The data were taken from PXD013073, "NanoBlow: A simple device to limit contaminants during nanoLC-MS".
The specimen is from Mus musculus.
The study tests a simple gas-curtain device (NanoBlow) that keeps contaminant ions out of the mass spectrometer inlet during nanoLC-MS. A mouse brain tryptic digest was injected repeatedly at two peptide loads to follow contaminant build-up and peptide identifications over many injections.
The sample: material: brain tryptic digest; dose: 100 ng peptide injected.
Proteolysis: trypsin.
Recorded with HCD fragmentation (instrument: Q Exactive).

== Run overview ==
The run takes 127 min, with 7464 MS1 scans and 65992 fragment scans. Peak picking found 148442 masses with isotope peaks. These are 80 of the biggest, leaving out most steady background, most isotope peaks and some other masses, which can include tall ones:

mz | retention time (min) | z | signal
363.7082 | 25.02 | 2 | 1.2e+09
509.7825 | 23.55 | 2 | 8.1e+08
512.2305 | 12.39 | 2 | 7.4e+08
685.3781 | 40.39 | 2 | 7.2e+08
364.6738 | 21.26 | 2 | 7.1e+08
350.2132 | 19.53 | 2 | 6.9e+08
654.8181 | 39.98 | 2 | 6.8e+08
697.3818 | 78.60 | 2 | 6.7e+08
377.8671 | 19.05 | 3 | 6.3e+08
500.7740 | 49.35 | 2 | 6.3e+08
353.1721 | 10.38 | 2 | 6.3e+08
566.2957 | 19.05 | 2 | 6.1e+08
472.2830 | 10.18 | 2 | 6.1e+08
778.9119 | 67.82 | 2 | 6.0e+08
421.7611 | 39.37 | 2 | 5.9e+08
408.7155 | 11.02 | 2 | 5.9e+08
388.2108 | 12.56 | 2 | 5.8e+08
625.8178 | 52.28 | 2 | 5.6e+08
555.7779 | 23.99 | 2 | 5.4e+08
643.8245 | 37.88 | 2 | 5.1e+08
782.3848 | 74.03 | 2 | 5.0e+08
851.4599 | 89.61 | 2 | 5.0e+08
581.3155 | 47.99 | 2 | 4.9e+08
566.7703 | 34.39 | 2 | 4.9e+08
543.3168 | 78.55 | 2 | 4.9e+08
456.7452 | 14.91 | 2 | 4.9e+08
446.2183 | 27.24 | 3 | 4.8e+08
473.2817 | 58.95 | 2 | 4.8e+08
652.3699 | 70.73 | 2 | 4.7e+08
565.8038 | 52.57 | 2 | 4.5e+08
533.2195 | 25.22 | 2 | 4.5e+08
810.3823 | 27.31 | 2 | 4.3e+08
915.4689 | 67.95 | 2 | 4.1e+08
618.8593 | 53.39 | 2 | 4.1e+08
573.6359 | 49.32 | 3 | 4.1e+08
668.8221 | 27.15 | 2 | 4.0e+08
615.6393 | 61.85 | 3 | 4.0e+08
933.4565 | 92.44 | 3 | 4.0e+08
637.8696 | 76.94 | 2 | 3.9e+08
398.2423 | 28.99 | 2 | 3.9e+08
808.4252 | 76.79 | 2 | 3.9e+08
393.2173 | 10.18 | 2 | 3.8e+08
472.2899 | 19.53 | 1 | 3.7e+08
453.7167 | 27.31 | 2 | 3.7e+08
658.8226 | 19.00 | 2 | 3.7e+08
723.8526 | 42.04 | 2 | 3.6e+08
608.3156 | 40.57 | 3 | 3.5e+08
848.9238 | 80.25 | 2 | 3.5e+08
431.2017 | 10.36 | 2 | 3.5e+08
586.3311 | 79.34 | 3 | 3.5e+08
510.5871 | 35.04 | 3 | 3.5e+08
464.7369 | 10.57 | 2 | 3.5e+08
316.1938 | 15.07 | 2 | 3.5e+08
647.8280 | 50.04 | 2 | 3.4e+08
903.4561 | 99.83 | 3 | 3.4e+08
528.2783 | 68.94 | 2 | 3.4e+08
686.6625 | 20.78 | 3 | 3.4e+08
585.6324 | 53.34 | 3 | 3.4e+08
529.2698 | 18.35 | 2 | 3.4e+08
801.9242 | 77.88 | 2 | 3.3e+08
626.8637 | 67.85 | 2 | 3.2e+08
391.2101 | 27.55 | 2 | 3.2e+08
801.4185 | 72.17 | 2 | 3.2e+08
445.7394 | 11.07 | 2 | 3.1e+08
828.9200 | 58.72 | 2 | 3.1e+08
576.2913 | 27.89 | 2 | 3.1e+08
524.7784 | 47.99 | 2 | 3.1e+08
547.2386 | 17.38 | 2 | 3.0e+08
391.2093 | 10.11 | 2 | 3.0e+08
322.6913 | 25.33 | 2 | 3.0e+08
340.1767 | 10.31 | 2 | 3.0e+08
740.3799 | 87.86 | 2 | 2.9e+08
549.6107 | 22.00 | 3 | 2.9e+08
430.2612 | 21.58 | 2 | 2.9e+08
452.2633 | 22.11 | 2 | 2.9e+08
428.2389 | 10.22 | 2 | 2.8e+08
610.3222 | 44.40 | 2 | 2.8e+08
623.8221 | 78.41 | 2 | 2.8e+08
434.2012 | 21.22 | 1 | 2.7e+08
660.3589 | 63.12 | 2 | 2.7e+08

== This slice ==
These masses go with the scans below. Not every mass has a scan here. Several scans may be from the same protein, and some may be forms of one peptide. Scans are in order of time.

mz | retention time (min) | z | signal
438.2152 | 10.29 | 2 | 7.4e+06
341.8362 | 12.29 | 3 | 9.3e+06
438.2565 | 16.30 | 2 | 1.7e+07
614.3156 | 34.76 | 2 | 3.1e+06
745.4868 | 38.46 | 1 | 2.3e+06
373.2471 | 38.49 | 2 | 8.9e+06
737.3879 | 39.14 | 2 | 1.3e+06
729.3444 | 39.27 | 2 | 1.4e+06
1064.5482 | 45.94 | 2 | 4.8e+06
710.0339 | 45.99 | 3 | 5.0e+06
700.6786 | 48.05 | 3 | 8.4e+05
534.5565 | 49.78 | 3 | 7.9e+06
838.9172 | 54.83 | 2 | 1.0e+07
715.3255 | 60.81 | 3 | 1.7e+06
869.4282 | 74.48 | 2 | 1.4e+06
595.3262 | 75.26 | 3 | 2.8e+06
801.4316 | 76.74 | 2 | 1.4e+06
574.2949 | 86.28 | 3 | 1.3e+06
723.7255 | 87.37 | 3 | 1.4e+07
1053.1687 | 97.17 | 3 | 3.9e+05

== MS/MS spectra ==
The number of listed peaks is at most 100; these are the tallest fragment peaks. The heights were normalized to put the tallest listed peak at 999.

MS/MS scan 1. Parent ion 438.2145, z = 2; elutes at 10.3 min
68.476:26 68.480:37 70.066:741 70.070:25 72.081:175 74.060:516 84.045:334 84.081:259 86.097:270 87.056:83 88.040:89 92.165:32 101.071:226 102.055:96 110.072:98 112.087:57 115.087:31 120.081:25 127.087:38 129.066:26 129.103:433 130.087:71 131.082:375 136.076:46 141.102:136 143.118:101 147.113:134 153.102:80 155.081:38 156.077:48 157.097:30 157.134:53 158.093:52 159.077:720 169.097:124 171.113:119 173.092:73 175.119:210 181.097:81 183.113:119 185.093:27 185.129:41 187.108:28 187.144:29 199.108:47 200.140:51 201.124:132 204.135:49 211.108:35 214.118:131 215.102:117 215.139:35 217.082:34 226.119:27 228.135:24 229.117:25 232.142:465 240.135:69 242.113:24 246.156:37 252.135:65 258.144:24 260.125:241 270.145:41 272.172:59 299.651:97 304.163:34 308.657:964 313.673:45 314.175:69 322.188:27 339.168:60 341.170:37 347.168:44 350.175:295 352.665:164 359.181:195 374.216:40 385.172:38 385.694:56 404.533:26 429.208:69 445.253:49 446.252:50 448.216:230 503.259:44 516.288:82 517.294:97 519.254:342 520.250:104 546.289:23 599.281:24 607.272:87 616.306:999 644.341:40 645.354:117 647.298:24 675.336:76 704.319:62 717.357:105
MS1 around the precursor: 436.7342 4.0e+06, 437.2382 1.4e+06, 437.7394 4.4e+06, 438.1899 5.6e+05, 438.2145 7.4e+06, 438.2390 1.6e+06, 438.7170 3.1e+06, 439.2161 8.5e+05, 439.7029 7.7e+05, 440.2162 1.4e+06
Peak annotations: y1+ +R (175.119); y2+ +G (232.142); y3+ +D (347.168); y4+ +T (448.216); y5+ +A (519.254); y6+ +P (616.306); y6++ (308.657); y7+ +T (717.357); y7++ (359.181); b2+ +SA (159.077); b3+ +T (260.125); y1-NH3+ (158.093); y6-NH3+ (599.281); y6-H2O++ (299.651); y7-H2O++ (350.175); y8-H2O++ (385.694); b3-H2O+ (242.113); b4-H2O+ (339.168); a2+ (131.082); precursor-H2O++ (429.208); internal-PA-CO (141.102); internal-AT-H2O (155.081); internal-PA (169.097); internal-TP-CO (171.113); internal-AT (173.092); internal-TP-H2O (181.097); internal-TP (199.108); internal-TD (217.082); internal-ATP-H2O (252.135); internal-ATP (270.145); internal-PATD (385.172); imm(P) (70.066); imm(T) (74.060); imm(D) (88.040); imm(R-NH3) (112.087)
Assignment: SATPATDGR
Conf.: secure, 99%
Competing matches: none close

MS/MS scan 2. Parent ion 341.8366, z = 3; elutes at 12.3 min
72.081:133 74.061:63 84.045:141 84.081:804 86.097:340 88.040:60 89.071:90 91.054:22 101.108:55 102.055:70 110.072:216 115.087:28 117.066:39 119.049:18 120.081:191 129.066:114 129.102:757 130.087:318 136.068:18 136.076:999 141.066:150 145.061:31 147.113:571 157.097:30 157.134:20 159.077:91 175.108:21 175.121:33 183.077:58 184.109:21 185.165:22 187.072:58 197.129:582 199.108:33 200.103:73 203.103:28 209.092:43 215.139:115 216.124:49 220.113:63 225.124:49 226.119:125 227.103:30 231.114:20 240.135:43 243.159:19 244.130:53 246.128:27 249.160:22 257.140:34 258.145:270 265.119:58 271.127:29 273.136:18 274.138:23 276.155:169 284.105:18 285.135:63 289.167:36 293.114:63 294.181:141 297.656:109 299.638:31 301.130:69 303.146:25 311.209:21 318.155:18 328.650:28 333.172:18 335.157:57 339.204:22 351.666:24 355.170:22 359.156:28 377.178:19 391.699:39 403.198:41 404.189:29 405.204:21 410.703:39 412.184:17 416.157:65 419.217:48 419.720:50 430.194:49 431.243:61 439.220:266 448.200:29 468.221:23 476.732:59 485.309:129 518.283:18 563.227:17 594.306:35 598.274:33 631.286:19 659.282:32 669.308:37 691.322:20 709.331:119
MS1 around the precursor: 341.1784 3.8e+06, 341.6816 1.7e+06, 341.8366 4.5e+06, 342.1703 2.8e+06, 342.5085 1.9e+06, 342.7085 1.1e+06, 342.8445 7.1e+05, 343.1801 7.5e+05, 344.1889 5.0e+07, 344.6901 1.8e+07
Peak annotations: y1+ +K (147.113); y1++ (74.061); y2+ +F (294.181); y3+ +H (431.243); y3++ (216.124); y4+ +Y (594.306); y4++ (297.656); y5+ +D (709.331); y5++ (355.170); y6++ +K (419.217); y7++ +D (476.732); y7+++ (318.155); b2+ +AD (187.072); b4+ +KD (430.194); y1-H2O+ (129.102); y1-NH3+ (130.087); y5-H2O+ (691.322); y6-NH3++ (410.703); y7-NH3++ (468.221); b4-H2O+ (412.184); a2+ (159.077); internal-DKD (359.156); internal-DYH (416.157); internal-YHF (448.200); internal-DYHF (563.227); imm(K-NH3) (84.081); imm(D) (88.040); imm(K) (101.108); imm(H) (110.072); imm(F) (120.081); imm(Y) (136.076); y6++ isotope (419.720)
Assignment: ADKDYHFK
Conf.: secure, 99%
Competing matches: none close

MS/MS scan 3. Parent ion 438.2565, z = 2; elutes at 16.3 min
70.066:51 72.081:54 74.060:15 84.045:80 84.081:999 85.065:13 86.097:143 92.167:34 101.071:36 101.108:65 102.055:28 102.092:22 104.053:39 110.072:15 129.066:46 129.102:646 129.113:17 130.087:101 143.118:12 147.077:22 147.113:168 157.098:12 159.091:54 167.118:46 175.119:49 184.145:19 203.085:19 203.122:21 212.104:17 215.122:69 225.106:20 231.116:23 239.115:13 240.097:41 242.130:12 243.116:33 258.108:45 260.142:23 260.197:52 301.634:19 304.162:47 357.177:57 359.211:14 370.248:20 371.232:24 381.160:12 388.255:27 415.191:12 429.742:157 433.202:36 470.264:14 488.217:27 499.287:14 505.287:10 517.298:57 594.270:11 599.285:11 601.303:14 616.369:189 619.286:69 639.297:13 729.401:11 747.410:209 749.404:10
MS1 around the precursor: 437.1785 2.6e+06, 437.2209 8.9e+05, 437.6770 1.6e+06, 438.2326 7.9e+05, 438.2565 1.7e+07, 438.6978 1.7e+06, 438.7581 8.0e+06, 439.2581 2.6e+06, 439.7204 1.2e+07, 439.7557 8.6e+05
Peak annotations: y1+ +K (147.113); y2+ +L (260.197); y3+ +Q (388.255); y4+ +E (517.298); y5+ +V (616.369); y6+ +M (747.410); b2+ +KM (260.142); b3+ +V (359.211); b6+ +EQL (729.401); y1-H2O+ (129.102); y1-NH3+ (130.087); y3-H2O+ (370.248); y3-NH3+ (371.232); y4-H2O+ (499.287); b2-H2O+ (242.130); b2-NH3+ (243.116); b5-NH3+ (599.285); a1+ (101.108); precursor-NH3++ (429.742); internal-VEQ (357.177); internal-VEQL (470.264); internal-MVEQ (488.217); imm(V) (72.081); imm(E-H2O) (84.045); imm(K-NH3) (84.081); imm(L/I) (86.097); imm(Q) (101.071); imm(E) (102.055); imm(M) (104.053)
Assignment: KMVEQLK
Conf.: secure, 99%
Competing matches: none close

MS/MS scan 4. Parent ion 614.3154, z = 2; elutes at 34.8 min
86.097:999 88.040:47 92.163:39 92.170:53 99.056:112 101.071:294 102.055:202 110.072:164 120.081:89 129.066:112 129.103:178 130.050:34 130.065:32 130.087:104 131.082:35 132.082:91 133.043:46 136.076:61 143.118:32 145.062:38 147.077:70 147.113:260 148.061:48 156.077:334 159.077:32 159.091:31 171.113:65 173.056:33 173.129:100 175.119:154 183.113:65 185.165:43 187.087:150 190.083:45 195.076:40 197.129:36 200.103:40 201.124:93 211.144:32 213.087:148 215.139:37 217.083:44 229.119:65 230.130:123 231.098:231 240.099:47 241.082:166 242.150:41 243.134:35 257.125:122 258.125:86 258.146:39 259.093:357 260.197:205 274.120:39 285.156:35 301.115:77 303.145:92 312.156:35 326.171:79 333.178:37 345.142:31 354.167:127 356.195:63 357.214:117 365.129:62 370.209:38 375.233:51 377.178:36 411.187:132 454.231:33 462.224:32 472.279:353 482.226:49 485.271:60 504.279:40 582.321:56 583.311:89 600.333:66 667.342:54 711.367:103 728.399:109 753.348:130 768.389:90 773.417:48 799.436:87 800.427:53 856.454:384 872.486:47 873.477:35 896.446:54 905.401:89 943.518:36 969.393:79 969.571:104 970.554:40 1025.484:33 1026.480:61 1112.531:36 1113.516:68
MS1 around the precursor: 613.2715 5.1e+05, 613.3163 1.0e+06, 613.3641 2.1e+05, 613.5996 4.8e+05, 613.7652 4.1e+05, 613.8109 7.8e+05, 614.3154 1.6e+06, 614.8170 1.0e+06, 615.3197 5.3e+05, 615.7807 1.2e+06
Peak annotations: y1+ +K (147.113); y2+ +L (260.197); y4+ +PD (472.279); y5+ +Q (600.333); y6+ +Q (728.399); y7+ +A (799.436); y8+ +G (856.454); y9++ +L (485.271); b2+ +EE (259.093); y1-H2O+ (129.103); y1-NH3+ (130.087); y3-H2O+ (357.214); y5-H2O+ (582.321); y5-NH3+ (583.311); y6-NH3+ (711.367); b2-H2O+ (241.082); b3-H2O+ (354.167); b4-H2O+ (411.187); b5-H2O+ (482.226); a1+ (102.055); a2+ (231.098); internal-GA (129.066); internal-LG-CO (143.118); internal-LG (171.113); internal-AQ (200.103); internal-DL-CO (201.124); internal-PD (213.087); internal-EL-CO (215.139); internal-DL (229.119); internal-LGA (242.150); internal-EL (243.134); internal-QQ (257.125); internal-PDL (326.171); internal-LGAQ (370.209); internal-QPDL (454.231); imm(L/I) (86.097); imm(D) (88.040); imm(Q) (101.071)
Assignment: EELGAQQPDLK
Conf.: secure, 99%
Competing matches: none close

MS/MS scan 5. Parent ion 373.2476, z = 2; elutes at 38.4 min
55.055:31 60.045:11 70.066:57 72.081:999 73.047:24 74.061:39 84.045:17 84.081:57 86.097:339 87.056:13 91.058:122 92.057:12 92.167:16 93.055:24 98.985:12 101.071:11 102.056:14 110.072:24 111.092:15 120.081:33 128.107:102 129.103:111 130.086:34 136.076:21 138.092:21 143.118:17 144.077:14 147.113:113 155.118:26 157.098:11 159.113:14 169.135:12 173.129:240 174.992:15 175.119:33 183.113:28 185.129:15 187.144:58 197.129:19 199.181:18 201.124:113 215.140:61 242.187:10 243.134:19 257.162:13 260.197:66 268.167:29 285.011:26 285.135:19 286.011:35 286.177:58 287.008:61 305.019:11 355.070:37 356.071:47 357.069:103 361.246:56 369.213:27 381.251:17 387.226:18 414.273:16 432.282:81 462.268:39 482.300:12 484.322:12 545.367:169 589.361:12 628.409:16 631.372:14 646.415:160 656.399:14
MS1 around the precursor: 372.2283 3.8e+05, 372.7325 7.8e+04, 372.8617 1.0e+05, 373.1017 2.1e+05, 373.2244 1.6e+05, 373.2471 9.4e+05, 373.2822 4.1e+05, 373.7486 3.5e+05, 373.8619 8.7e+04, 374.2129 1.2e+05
Peak annotations: y1+ +K (147.113); y2+ +L (260.197); y3+ +T (361.246); y4+ +A (432.282); y5+ +L (545.367); y6+ +T (646.415); b2+ +VT (201.124); y1-H2O+ (129.103); y1-NH3+ (130.086); y2-H2O+ (242.187); y4-H2O+ (414.273); y6-H2O+ (628.409); b2-H2O+ (183.113); a2+ (173.129); internal-LA (185.129); internal-TL-CO (187.144); internal-TL-H2O (197.129); internal-TL (215.140); internal-TLA-H2O (268.167); internal-TLA (286.177); internal-TLAT (387.226); imm(V) (72.081); imm(T) (74.061); imm(K-NH3) (84.081); imm(L/I) (86.097)
Assignment: VTLATLK
Conf.: probable, 95%
Competing matches: none close

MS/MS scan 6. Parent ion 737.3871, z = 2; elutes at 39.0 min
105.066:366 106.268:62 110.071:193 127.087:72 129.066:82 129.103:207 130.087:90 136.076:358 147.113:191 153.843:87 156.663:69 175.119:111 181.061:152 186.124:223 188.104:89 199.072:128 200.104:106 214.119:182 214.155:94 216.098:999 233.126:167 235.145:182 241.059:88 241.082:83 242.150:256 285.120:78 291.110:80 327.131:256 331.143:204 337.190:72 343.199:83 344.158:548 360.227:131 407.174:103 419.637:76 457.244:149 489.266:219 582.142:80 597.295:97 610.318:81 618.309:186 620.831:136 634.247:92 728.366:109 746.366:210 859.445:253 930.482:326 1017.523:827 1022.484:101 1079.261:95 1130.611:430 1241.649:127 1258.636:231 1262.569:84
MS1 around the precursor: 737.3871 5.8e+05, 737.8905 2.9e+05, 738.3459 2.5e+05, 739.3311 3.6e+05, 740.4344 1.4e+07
Peak annotations: y1+ +K (147.113); y3+ +NV (360.227); y4+ +E (489.266); y5+ +E (618.309); y6+ +Q (746.366); y7+ +L (859.445); y8+ +A (930.482); y9+ +S (1017.523); y10+ +L (1130.611); b2+ +SQ (216.098); b3+ +Q (344.158); b4+ +L (457.244); y1-H2O+ (129.103); y1-NH3+ (130.087); y3-NH3+ (343.199); y11-NH3+ (1241.649); y11-H2O++ (620.831); b2-NH3+ (199.072); b3-NH3+ (327.131); b6-H2O+ (597.295); a2+ (188.104); precursor-H2O++ (728.366); internal-NV-CO (186.124); internal-NV (214.119); internal-QL-CO (214.155); internal-QL (242.150)
Assignment: SQQLSALQEENVK
Conf.: secure, 99%
Competing matches: none close

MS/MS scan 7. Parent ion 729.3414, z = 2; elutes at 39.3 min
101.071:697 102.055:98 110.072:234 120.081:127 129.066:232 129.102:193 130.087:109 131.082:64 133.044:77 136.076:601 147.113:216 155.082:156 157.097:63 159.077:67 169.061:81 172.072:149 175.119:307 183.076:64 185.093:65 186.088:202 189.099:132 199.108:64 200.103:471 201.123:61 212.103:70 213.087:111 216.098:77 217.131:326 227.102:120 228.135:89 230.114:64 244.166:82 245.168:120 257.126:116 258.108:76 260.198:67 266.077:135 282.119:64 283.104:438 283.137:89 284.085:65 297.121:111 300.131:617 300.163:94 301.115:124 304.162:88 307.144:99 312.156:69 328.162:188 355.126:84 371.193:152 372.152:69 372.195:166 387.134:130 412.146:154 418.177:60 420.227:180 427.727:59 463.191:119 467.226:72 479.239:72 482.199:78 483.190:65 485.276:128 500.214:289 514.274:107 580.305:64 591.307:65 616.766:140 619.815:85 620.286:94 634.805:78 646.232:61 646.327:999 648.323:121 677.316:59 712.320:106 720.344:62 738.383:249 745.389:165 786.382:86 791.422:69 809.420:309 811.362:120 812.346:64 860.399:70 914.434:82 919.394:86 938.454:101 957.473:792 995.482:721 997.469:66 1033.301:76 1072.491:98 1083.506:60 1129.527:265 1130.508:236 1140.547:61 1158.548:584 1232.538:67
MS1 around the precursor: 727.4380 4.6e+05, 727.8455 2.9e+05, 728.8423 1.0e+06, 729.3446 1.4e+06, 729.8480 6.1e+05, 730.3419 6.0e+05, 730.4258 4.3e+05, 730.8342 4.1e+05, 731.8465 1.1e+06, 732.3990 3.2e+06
Peak annotations: y1+ +R (175.119); y2+ +E (304.162); y3+ +Y (467.226); y4+ +L (580.305); y6+ +SA (738.383); y7+ +A (809.420); y8+ +E (938.454); y9+ +G (995.482); y10+ +Y (1158.548); b2+ +NG (172.072); b3+ +Q (300.131); b4+ +Y (463.191); y10-H2O+ (1140.547); y11-H2O++ (634.805); b3-H2O+ (282.119); b3-NH3+ (283.104); internal-ASA-H2O (212.103); internal-ASA (230.114); internal-GEA (258.108); imm(Q) (101.071); imm(E) (102.055); imm(Y) (136.076)
Assignment: NGQYGEASALYER
Conf.: secure, 99%
Competing matches: none close

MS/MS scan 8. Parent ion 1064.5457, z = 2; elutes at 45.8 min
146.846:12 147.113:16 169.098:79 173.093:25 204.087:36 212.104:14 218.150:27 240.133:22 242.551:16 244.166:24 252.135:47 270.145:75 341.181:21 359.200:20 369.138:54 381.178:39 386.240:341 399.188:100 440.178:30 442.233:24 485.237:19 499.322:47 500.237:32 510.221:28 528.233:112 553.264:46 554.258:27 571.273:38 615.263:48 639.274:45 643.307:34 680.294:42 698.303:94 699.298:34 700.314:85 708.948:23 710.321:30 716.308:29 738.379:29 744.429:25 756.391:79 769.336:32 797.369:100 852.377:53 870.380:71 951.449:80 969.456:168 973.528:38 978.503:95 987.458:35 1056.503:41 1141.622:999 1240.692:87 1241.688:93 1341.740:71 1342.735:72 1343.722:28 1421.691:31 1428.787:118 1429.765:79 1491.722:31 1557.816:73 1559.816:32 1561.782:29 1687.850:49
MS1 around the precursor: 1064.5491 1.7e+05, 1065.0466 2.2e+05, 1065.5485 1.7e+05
Peak annotations: y1+ +K (147.113); y2+ +A (218.150); y4+ +PA (386.240); y5+ +L (499.322); y8+ +SSA (744.429); y10+ +TQ (973.528); y12+ +PA (1141.622); y13+ +V (1240.692); y14+ +T (1341.740); y16+ +ES (1557.816); y20++ (978.503); b2+ +AT (173.093); b3+ +P (270.145); b4+ +A (341.181); b5+ +T (442.233); b6+ +E (571.273); b7+ +E (700.314); b10+ +STV (987.458); b3-H2O+ (252.135); b6-H2O+ (553.264); b8-H2O+ (769.336); b9-H2O+ (870.380); b10-H2O+ (969.456); internal-PA (169.098); internal-PAA (240.133); internal-PATE (399.188); internal-PATQS (485.237); internal-PATEE (528.233); internal-PATEES (615.263); y13+ isotope (1241.688); y14+ isotope (1342.735)
Assignment: ATPATEESTVPATQSSALPAAK
Conf.: secure, 99%
Competing matches: none close

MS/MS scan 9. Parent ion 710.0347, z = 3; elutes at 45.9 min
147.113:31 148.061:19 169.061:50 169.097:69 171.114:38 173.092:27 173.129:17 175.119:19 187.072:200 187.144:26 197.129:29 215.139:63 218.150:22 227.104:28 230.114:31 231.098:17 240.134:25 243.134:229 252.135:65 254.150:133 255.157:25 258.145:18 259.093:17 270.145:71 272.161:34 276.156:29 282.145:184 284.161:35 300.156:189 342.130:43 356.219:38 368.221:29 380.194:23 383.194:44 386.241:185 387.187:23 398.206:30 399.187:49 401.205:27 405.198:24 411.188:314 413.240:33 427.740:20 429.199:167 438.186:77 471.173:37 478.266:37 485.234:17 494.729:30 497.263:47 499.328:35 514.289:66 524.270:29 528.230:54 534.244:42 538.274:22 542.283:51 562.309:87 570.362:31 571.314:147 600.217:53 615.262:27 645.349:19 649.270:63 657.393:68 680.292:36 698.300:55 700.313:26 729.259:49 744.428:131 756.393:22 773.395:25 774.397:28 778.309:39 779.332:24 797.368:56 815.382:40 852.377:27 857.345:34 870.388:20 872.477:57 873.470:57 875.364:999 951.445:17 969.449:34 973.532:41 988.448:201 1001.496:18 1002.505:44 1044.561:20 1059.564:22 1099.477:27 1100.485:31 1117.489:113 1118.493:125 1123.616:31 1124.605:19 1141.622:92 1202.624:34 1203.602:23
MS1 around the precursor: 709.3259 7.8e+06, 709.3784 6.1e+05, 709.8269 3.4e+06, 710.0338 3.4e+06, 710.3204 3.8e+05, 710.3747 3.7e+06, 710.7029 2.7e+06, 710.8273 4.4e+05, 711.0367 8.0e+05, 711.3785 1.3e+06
The same neutral mass as scan 8, at another charge and at about the same time. Shared peaks include scan 8's b7+, y1+, y2+, y4+, y5+, y8+, y10+ and y12+.
Peak annotations: y1+ +K (147.113); y2+ +A (218.150); y4+ +PA (386.241); y5+ +L (499.328); y6+ +A (570.362); y7+ +S (657.393); y8+ +S (744.428); y9+ +Q (872.477); y10+ +T (973.532); y11+ +A (1044.561); y12+ +P (1141.622); y12++ (571.314); b2+ +AT (173.092); b3+ +P (270.145); b7+ (700.313); y3-NH3+ (272.161); y9-H2O++ (427.740); y10-H2O++ (478.266); y12-H2O+ (1123.616); y12-NH3+ (1124.605); y12-H2O++ (562.309); b3-H2O+ (252.135); b9-H2O+ (870.388); b10-H2O+ (969.449); internal-PAA (240.134); internal-PATQ (398.206); internal-PATE (399.187); internal-PATQS (485.234); internal-PATEE (528.230); internal-PATEES (615.262)
Assignment: ATPATEESTVPATQSSALPAAK
Conf.: secure, 99%
Competing matches: none close
Looks chimeric with: EGLELPEDEEEK, 2+, precursor 708.83. Ions: b2+ (187.072); y2+ (276.156); b3+ (300.156); y3+ (405.198); b4+ (429.199); y4+ (534.244); b5+ (542.283); y5+ (649.270); y6+ (778.309); y7+ (875.364); y8+ (988.448); y9+ (1117.489)

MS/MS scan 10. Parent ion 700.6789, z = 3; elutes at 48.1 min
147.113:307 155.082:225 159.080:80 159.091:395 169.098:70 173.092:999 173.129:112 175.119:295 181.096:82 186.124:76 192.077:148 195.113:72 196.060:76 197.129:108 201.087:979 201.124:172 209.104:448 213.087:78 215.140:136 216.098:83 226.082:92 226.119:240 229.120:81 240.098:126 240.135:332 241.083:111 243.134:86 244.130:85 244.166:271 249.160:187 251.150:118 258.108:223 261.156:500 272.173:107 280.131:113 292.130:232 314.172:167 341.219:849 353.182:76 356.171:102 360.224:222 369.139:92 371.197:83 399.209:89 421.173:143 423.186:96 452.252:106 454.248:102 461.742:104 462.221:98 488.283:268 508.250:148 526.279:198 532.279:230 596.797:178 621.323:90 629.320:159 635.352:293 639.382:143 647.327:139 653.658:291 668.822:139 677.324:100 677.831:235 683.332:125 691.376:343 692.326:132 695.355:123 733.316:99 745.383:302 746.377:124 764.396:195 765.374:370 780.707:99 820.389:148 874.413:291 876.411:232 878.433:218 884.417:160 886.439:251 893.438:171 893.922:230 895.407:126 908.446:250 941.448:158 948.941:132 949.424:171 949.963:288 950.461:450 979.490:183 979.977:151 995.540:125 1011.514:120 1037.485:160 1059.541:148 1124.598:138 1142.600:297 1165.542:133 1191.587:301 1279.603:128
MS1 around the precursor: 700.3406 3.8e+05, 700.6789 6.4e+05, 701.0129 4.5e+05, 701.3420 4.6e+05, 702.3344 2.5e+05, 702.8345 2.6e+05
Peak annotations: y1+ +K (147.113); y2+ +N (261.156); y3+ +V (360.224); y4+ +Q (488.283); y5+ +F (635.352); y6+ +E (764.396); y7+ +Q[Deamidated] (893.438); y12++ (765.374); y14++ +EQ (893.922); b2+ +AE (201.087); b3+ +L (314.172); b8+ (950.461); y2-NH3+ (244.130); y6-H2O+ (746.377); y7-NH3+ (876.411); y13-H2O++ (820.389); y15-H2O++ (941.448); a2+ (173.092); internal-LEQH (508.250)
Assignment: AELEQHLEQEQ[Deamidated]EFQVNK
Conf.: probable, 85%
Competing matches: AELEQHLEQEQEFQVNK at M+1, outside chance, 10%

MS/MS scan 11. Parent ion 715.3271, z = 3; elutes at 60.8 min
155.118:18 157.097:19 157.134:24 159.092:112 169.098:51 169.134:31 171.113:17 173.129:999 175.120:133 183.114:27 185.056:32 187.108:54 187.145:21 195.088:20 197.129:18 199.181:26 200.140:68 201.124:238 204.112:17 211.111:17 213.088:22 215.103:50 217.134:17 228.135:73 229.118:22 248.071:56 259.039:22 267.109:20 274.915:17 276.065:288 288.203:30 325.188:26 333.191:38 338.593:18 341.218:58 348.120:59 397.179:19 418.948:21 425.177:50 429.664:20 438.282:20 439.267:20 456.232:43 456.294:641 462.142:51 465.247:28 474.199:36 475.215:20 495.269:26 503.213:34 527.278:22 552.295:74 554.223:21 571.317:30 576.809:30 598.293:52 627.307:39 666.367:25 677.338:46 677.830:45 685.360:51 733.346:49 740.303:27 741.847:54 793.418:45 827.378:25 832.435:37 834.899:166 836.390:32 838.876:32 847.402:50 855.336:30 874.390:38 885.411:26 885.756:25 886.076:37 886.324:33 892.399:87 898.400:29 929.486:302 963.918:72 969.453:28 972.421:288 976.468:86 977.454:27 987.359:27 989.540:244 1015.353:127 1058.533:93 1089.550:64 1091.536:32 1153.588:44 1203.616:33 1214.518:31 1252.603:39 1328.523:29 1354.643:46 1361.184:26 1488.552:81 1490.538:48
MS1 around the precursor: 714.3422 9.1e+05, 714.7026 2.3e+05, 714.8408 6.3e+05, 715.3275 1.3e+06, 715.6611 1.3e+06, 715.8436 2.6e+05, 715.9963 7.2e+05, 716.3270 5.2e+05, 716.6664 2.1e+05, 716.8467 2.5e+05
Peak annotations: y1+ +R (175.120); y2+ +L (288.203); y4+ +PA (456.294); y5+ +D (571.317); y6+ +N (685.360); y7+ +F (832.435); y8+ +P (929.486); y8++ (465.247); y9+ +E (1058.533); y10++ +H (598.293); y11+ +G (1252.603); y12++ +T (677.338); y13++ +E (741.847); y14++ +W (834.899); y15++ +D (892.399); y16++ +C[Carbamidomethyl] (972.421); b2+ +TV (201.124); y4-H2O+ (438.282); y4-NH3+ (439.267); y8-H2O++ (456.232); y13-NH3++ (733.346); y16-NH3++ (963.918); b2-H2O+ (183.114); a2+ (173.129); internal-PA (169.098); internal-GH (195.088); internal-DP (213.088); internal-C[Carbamidomethyl]D-CO (248.071); internal-HE (267.109); internal-C[Carbamidomethyl]D (276.065); internal-ETGH (425.177); internal-C[Carbamidomethyl]DW (462.142); internal-WETG (474.199); imm(W) (159.092)
Assignment: TVC[Carbamidomethyl]DWETGHEPFNDPALR
Conf.: secure, 99%
Competing matches: none close

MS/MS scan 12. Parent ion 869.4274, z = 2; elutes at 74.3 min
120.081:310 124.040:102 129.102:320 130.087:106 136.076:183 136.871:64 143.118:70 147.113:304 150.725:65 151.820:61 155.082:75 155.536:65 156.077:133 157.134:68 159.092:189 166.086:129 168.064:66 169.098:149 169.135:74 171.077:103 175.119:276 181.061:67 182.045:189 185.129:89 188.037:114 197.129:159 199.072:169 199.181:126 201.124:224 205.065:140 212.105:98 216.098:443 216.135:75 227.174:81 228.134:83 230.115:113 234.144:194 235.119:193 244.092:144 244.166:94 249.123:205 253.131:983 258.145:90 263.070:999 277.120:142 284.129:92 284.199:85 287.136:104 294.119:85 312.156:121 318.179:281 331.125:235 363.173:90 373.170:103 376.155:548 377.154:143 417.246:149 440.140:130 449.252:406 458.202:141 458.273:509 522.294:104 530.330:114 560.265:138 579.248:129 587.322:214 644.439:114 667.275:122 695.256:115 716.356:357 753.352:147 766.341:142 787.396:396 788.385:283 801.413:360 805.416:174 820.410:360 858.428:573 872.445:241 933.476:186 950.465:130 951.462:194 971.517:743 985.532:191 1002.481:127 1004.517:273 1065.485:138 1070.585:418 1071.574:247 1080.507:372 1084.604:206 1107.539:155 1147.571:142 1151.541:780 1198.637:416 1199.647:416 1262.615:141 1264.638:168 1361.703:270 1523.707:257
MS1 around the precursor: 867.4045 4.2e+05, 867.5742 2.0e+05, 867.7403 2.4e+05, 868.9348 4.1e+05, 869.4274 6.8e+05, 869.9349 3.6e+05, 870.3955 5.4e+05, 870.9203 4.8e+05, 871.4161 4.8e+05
Peak annotations: y1+ +R (175.119); y4+ +PSV (458.273); y6+ +EE (716.356); y7+ +A (787.396); y8+ +A (858.428); y9+ +L (971.517); y10+ +V (1070.585); y11+ +Q (1198.637); y12+ +Y (1361.703); b2+ +DM[Oxidation] (263.070); b3+ +L (376.155); b5+ +YQ (667.275); b6+ +V (766.341); b8+ +LA (950.465); b2-CH4SO+ (199.072); b3-CH4SO+ (312.156); internal-VLA (284.199); imm(Y) (136.076); b8+ isotope (951.462); y11+ isotope (1199.647)
Assignment: DM[Oxidation]LYQVLAAEEPSVR at M+1
Conf.: probable, 90%
Competing matches: none close

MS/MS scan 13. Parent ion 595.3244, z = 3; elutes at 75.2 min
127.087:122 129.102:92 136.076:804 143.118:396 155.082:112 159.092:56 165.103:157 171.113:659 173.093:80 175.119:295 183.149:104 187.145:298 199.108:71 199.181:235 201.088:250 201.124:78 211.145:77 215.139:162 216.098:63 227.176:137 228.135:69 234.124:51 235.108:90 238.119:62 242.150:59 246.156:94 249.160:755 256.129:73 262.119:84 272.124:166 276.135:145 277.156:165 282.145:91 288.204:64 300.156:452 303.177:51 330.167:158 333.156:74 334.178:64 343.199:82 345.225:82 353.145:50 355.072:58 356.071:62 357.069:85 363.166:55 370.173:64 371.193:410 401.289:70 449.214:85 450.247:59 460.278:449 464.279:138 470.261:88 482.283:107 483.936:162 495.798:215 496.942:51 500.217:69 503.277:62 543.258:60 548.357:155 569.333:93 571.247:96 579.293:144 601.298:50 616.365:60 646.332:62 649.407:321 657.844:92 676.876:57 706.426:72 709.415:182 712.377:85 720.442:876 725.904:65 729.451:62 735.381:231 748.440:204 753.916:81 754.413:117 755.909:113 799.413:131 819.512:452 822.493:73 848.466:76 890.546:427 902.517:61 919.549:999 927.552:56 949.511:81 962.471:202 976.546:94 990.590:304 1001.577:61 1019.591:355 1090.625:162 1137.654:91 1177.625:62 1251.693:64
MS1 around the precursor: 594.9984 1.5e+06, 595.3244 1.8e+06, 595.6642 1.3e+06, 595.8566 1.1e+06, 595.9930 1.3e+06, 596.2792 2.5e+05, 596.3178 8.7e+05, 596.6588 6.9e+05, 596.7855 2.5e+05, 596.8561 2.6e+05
Peak annotations: y1+ +R (175.119); y2+ +A (246.156); y3+ +V (345.225); y4+ +H (482.283); y6+ +IN (709.415); y7+ +I (822.493); y8+ +P (919.549); y8++ (460.278); y9+ +A (990.590); y9++ (495.798); y10+ +F (1137.654); y10++ (569.333); y11+ +N (1251.693); y12++ +T (676.876); y13+++ +P (483.936); y14++ +G (753.916); b2+ +LY (277.156); b3+ +G (334.178); b6+ +PTN (646.332); y5-NH3+ (579.293); y8-NH3+ (902.517); a2+ (249.160); internal-GPT-H2O (238.119); internal-GPT (256.129); internal-NFA (333.156); internal-TNF (363.166); internal-GPTN (370.173); imm(Y) (136.076); y14++ isotope (754.413)
Assignment: LYGPTNFAPIINHVAR at M+1
Conf.: favoured, 75%
Competing matches: LYGPTN[Deamidated]FAPIINHVAR, outside chance, 10%; other, outside chance, 15%

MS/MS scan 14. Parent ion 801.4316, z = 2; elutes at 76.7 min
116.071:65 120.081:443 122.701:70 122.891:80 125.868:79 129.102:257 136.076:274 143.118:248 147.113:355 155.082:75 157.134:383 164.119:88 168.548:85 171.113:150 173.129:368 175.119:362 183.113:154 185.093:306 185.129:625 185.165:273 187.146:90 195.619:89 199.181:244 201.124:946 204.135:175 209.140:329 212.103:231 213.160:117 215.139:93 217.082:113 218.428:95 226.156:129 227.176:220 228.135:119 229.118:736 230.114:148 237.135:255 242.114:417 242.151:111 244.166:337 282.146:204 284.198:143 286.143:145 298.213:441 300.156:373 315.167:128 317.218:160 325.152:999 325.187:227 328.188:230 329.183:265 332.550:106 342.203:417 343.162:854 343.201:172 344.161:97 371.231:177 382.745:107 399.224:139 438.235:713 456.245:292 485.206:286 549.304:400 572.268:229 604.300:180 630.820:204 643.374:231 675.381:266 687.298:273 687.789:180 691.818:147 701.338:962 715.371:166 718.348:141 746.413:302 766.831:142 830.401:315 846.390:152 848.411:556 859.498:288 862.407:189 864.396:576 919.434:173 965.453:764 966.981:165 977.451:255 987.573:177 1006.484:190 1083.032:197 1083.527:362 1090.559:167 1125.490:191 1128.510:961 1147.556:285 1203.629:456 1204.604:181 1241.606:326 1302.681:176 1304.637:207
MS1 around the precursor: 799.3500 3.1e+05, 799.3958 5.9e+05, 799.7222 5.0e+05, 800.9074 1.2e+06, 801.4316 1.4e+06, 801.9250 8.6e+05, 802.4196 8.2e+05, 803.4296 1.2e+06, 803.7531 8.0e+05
Peak annotations: y1+ +K (147.113); y2+ +P (244.166); y6+ (675.381); y7+ +A (746.413); y8+ +L (859.498); y9+ +Q (987.573); y11+ +DT (1203.629); y12+ +V (1302.681); b2+ +EV (229.118); b3+ +A (300.156); b4+ +V (399.224); y1-H2O+ (129.102); y2-H2O+ (226.156); b3-H2O+ (282.146); a2+ (201.124); a4+ (371.231); imm(F) (120.081)
Assignment: EVAVDTQLAGFNLPK
Conf.: secure, 99%
Competing matches: none close

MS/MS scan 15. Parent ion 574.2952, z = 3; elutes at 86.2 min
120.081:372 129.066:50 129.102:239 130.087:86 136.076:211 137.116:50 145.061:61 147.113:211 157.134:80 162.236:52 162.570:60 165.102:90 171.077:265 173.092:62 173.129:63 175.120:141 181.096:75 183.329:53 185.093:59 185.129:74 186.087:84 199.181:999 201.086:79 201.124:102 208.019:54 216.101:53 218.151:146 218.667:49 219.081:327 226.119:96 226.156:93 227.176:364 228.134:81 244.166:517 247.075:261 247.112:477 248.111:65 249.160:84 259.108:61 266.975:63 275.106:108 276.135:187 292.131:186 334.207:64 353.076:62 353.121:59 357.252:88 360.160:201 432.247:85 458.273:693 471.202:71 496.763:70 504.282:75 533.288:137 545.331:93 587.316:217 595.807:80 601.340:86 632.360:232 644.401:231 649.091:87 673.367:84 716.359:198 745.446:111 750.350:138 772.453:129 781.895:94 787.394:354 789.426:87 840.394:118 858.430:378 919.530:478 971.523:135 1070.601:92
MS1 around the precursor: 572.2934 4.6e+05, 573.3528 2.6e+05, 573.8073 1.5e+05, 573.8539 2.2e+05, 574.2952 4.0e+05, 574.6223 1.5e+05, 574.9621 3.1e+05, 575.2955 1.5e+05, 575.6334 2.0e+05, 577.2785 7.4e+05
Peak annotations: y1+ +R (175.120); y4+ +PSV (458.273); y5+ +E (587.316); y6+ +E (716.359); y7+ +A (787.394); y8+ +A (858.430); y9+ +L (971.523); b2+ +DM (247.075); b3+ +L (360.160); b6+ +YQV (750.350); a2+ (219.081); internal-LYQV (504.282); imm(Y) (136.076)
Assignment: DMLYQVLAAEEPSVR
Conf.: secure, 99%
Competing matches: none close
Looks chimeric with: LIFQVLDAVK, 2+, precursor 573.35. Ions: y1+ (147.113); b2+ (227.176); y4+ (432.247); y5+ (545.331); y6+ (644.401); y7+ (772.453); y8+ (919.530)

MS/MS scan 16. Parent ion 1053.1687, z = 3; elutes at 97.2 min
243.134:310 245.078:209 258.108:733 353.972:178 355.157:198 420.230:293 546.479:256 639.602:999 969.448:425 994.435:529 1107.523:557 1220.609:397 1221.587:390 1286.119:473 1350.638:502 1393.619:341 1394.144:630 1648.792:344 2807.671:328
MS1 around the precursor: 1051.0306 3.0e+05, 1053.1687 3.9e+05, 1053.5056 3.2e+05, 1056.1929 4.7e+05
Peak annotations: y3+ +C[Carbamidomethyl]LK (420.230); y8+ (994.435); y9+ +I (1107.523); y10+ +I (1220.609); y14+ (1648.792); y22++ (1221.587); y23++ +E (1286.119); y24++ +E (1350.638); y25++ +S (1394.144); b3+ +GAE (258.108); b19++ (969.448); internal-EL (243.134)
Assignment: GAELSEENSEGGLHVDLAQ[Deamidated]IIEAC[Carbamidomethyl]DVC[Carbamidomethyl]LK
Conf.: uncertain, 50%
Competing matches: GAELSEEN[Deamidated]SEGGLHVDLAQIIEAC[Carbamidomethyl]DVC[Carbamidomethyl]LK, outside chance, 30%; other, outside chance, 20%

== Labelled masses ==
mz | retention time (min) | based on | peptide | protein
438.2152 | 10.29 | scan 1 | SATPATDGR | Camkv
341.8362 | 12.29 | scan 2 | ADKDYHFK | Npm1
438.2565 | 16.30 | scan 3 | KMVEQLK | Gng3
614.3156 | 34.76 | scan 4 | EELGAQQPDLK | Spr
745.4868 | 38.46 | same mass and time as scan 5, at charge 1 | VTLATLK | Npm1
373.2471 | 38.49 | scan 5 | VTLATLK | Npm1
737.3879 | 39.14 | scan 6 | SQQLSALQEENVK | Clip1
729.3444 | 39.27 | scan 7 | NGQYGEASALYER | Tomm34
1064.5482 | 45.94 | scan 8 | ATPATEESTVPATQSSALPAAK | Camkv
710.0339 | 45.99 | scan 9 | ATPATEESTVPATQSSALPAAK | Camkv
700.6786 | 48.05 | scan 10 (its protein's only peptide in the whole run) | AELEQHLEQEQ[Deamidated]EFQVNK | Ccdc6 (rests on one peptide)
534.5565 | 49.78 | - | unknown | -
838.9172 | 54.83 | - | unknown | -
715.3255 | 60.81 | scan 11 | TVC[Carbamidomethyl]DWETGHEPFNDPALR | Cyfip1
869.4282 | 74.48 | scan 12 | DM[Oxidation]LYQVLAAEEPSVR at M+1 | Spr
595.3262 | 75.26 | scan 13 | LYGPTNFAPIINHVAR at M+1 (uncertain) | Cpne1
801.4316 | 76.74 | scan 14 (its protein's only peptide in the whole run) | EVAVDTQLAGFNLPK | Cyp2j9 (rests on one peptide)
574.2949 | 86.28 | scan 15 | DMLYQVLAAEEPSVR | Spr
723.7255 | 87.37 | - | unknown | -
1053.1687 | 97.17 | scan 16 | GAELSEENSEGGLHVDLAQ[Deamidated]IIEAC[Carbamidomethyl]DVC[Carbamidomethyl]LK (only a guess) | Eif3m, if the peptide is right

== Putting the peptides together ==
- Scans 1, 8 and 9: 2 peptides of CaM kinase-like vesicle-associated protein (Camkv, Q3UHL1). These scans cover residues 436-466 of its 512 residues.
- Scans 2 and 5: 2 peptides of Nucleophosmin (Npm1, Q61937). These scans cover residues 25-32 and 74-80 of its 292 residues.
- Scans 4, 12 and 15: 2 peptides of Sepiapterin reductase (Spr, Q64105). These scans cover residues 53-63 and 179-193 of its 261 residues.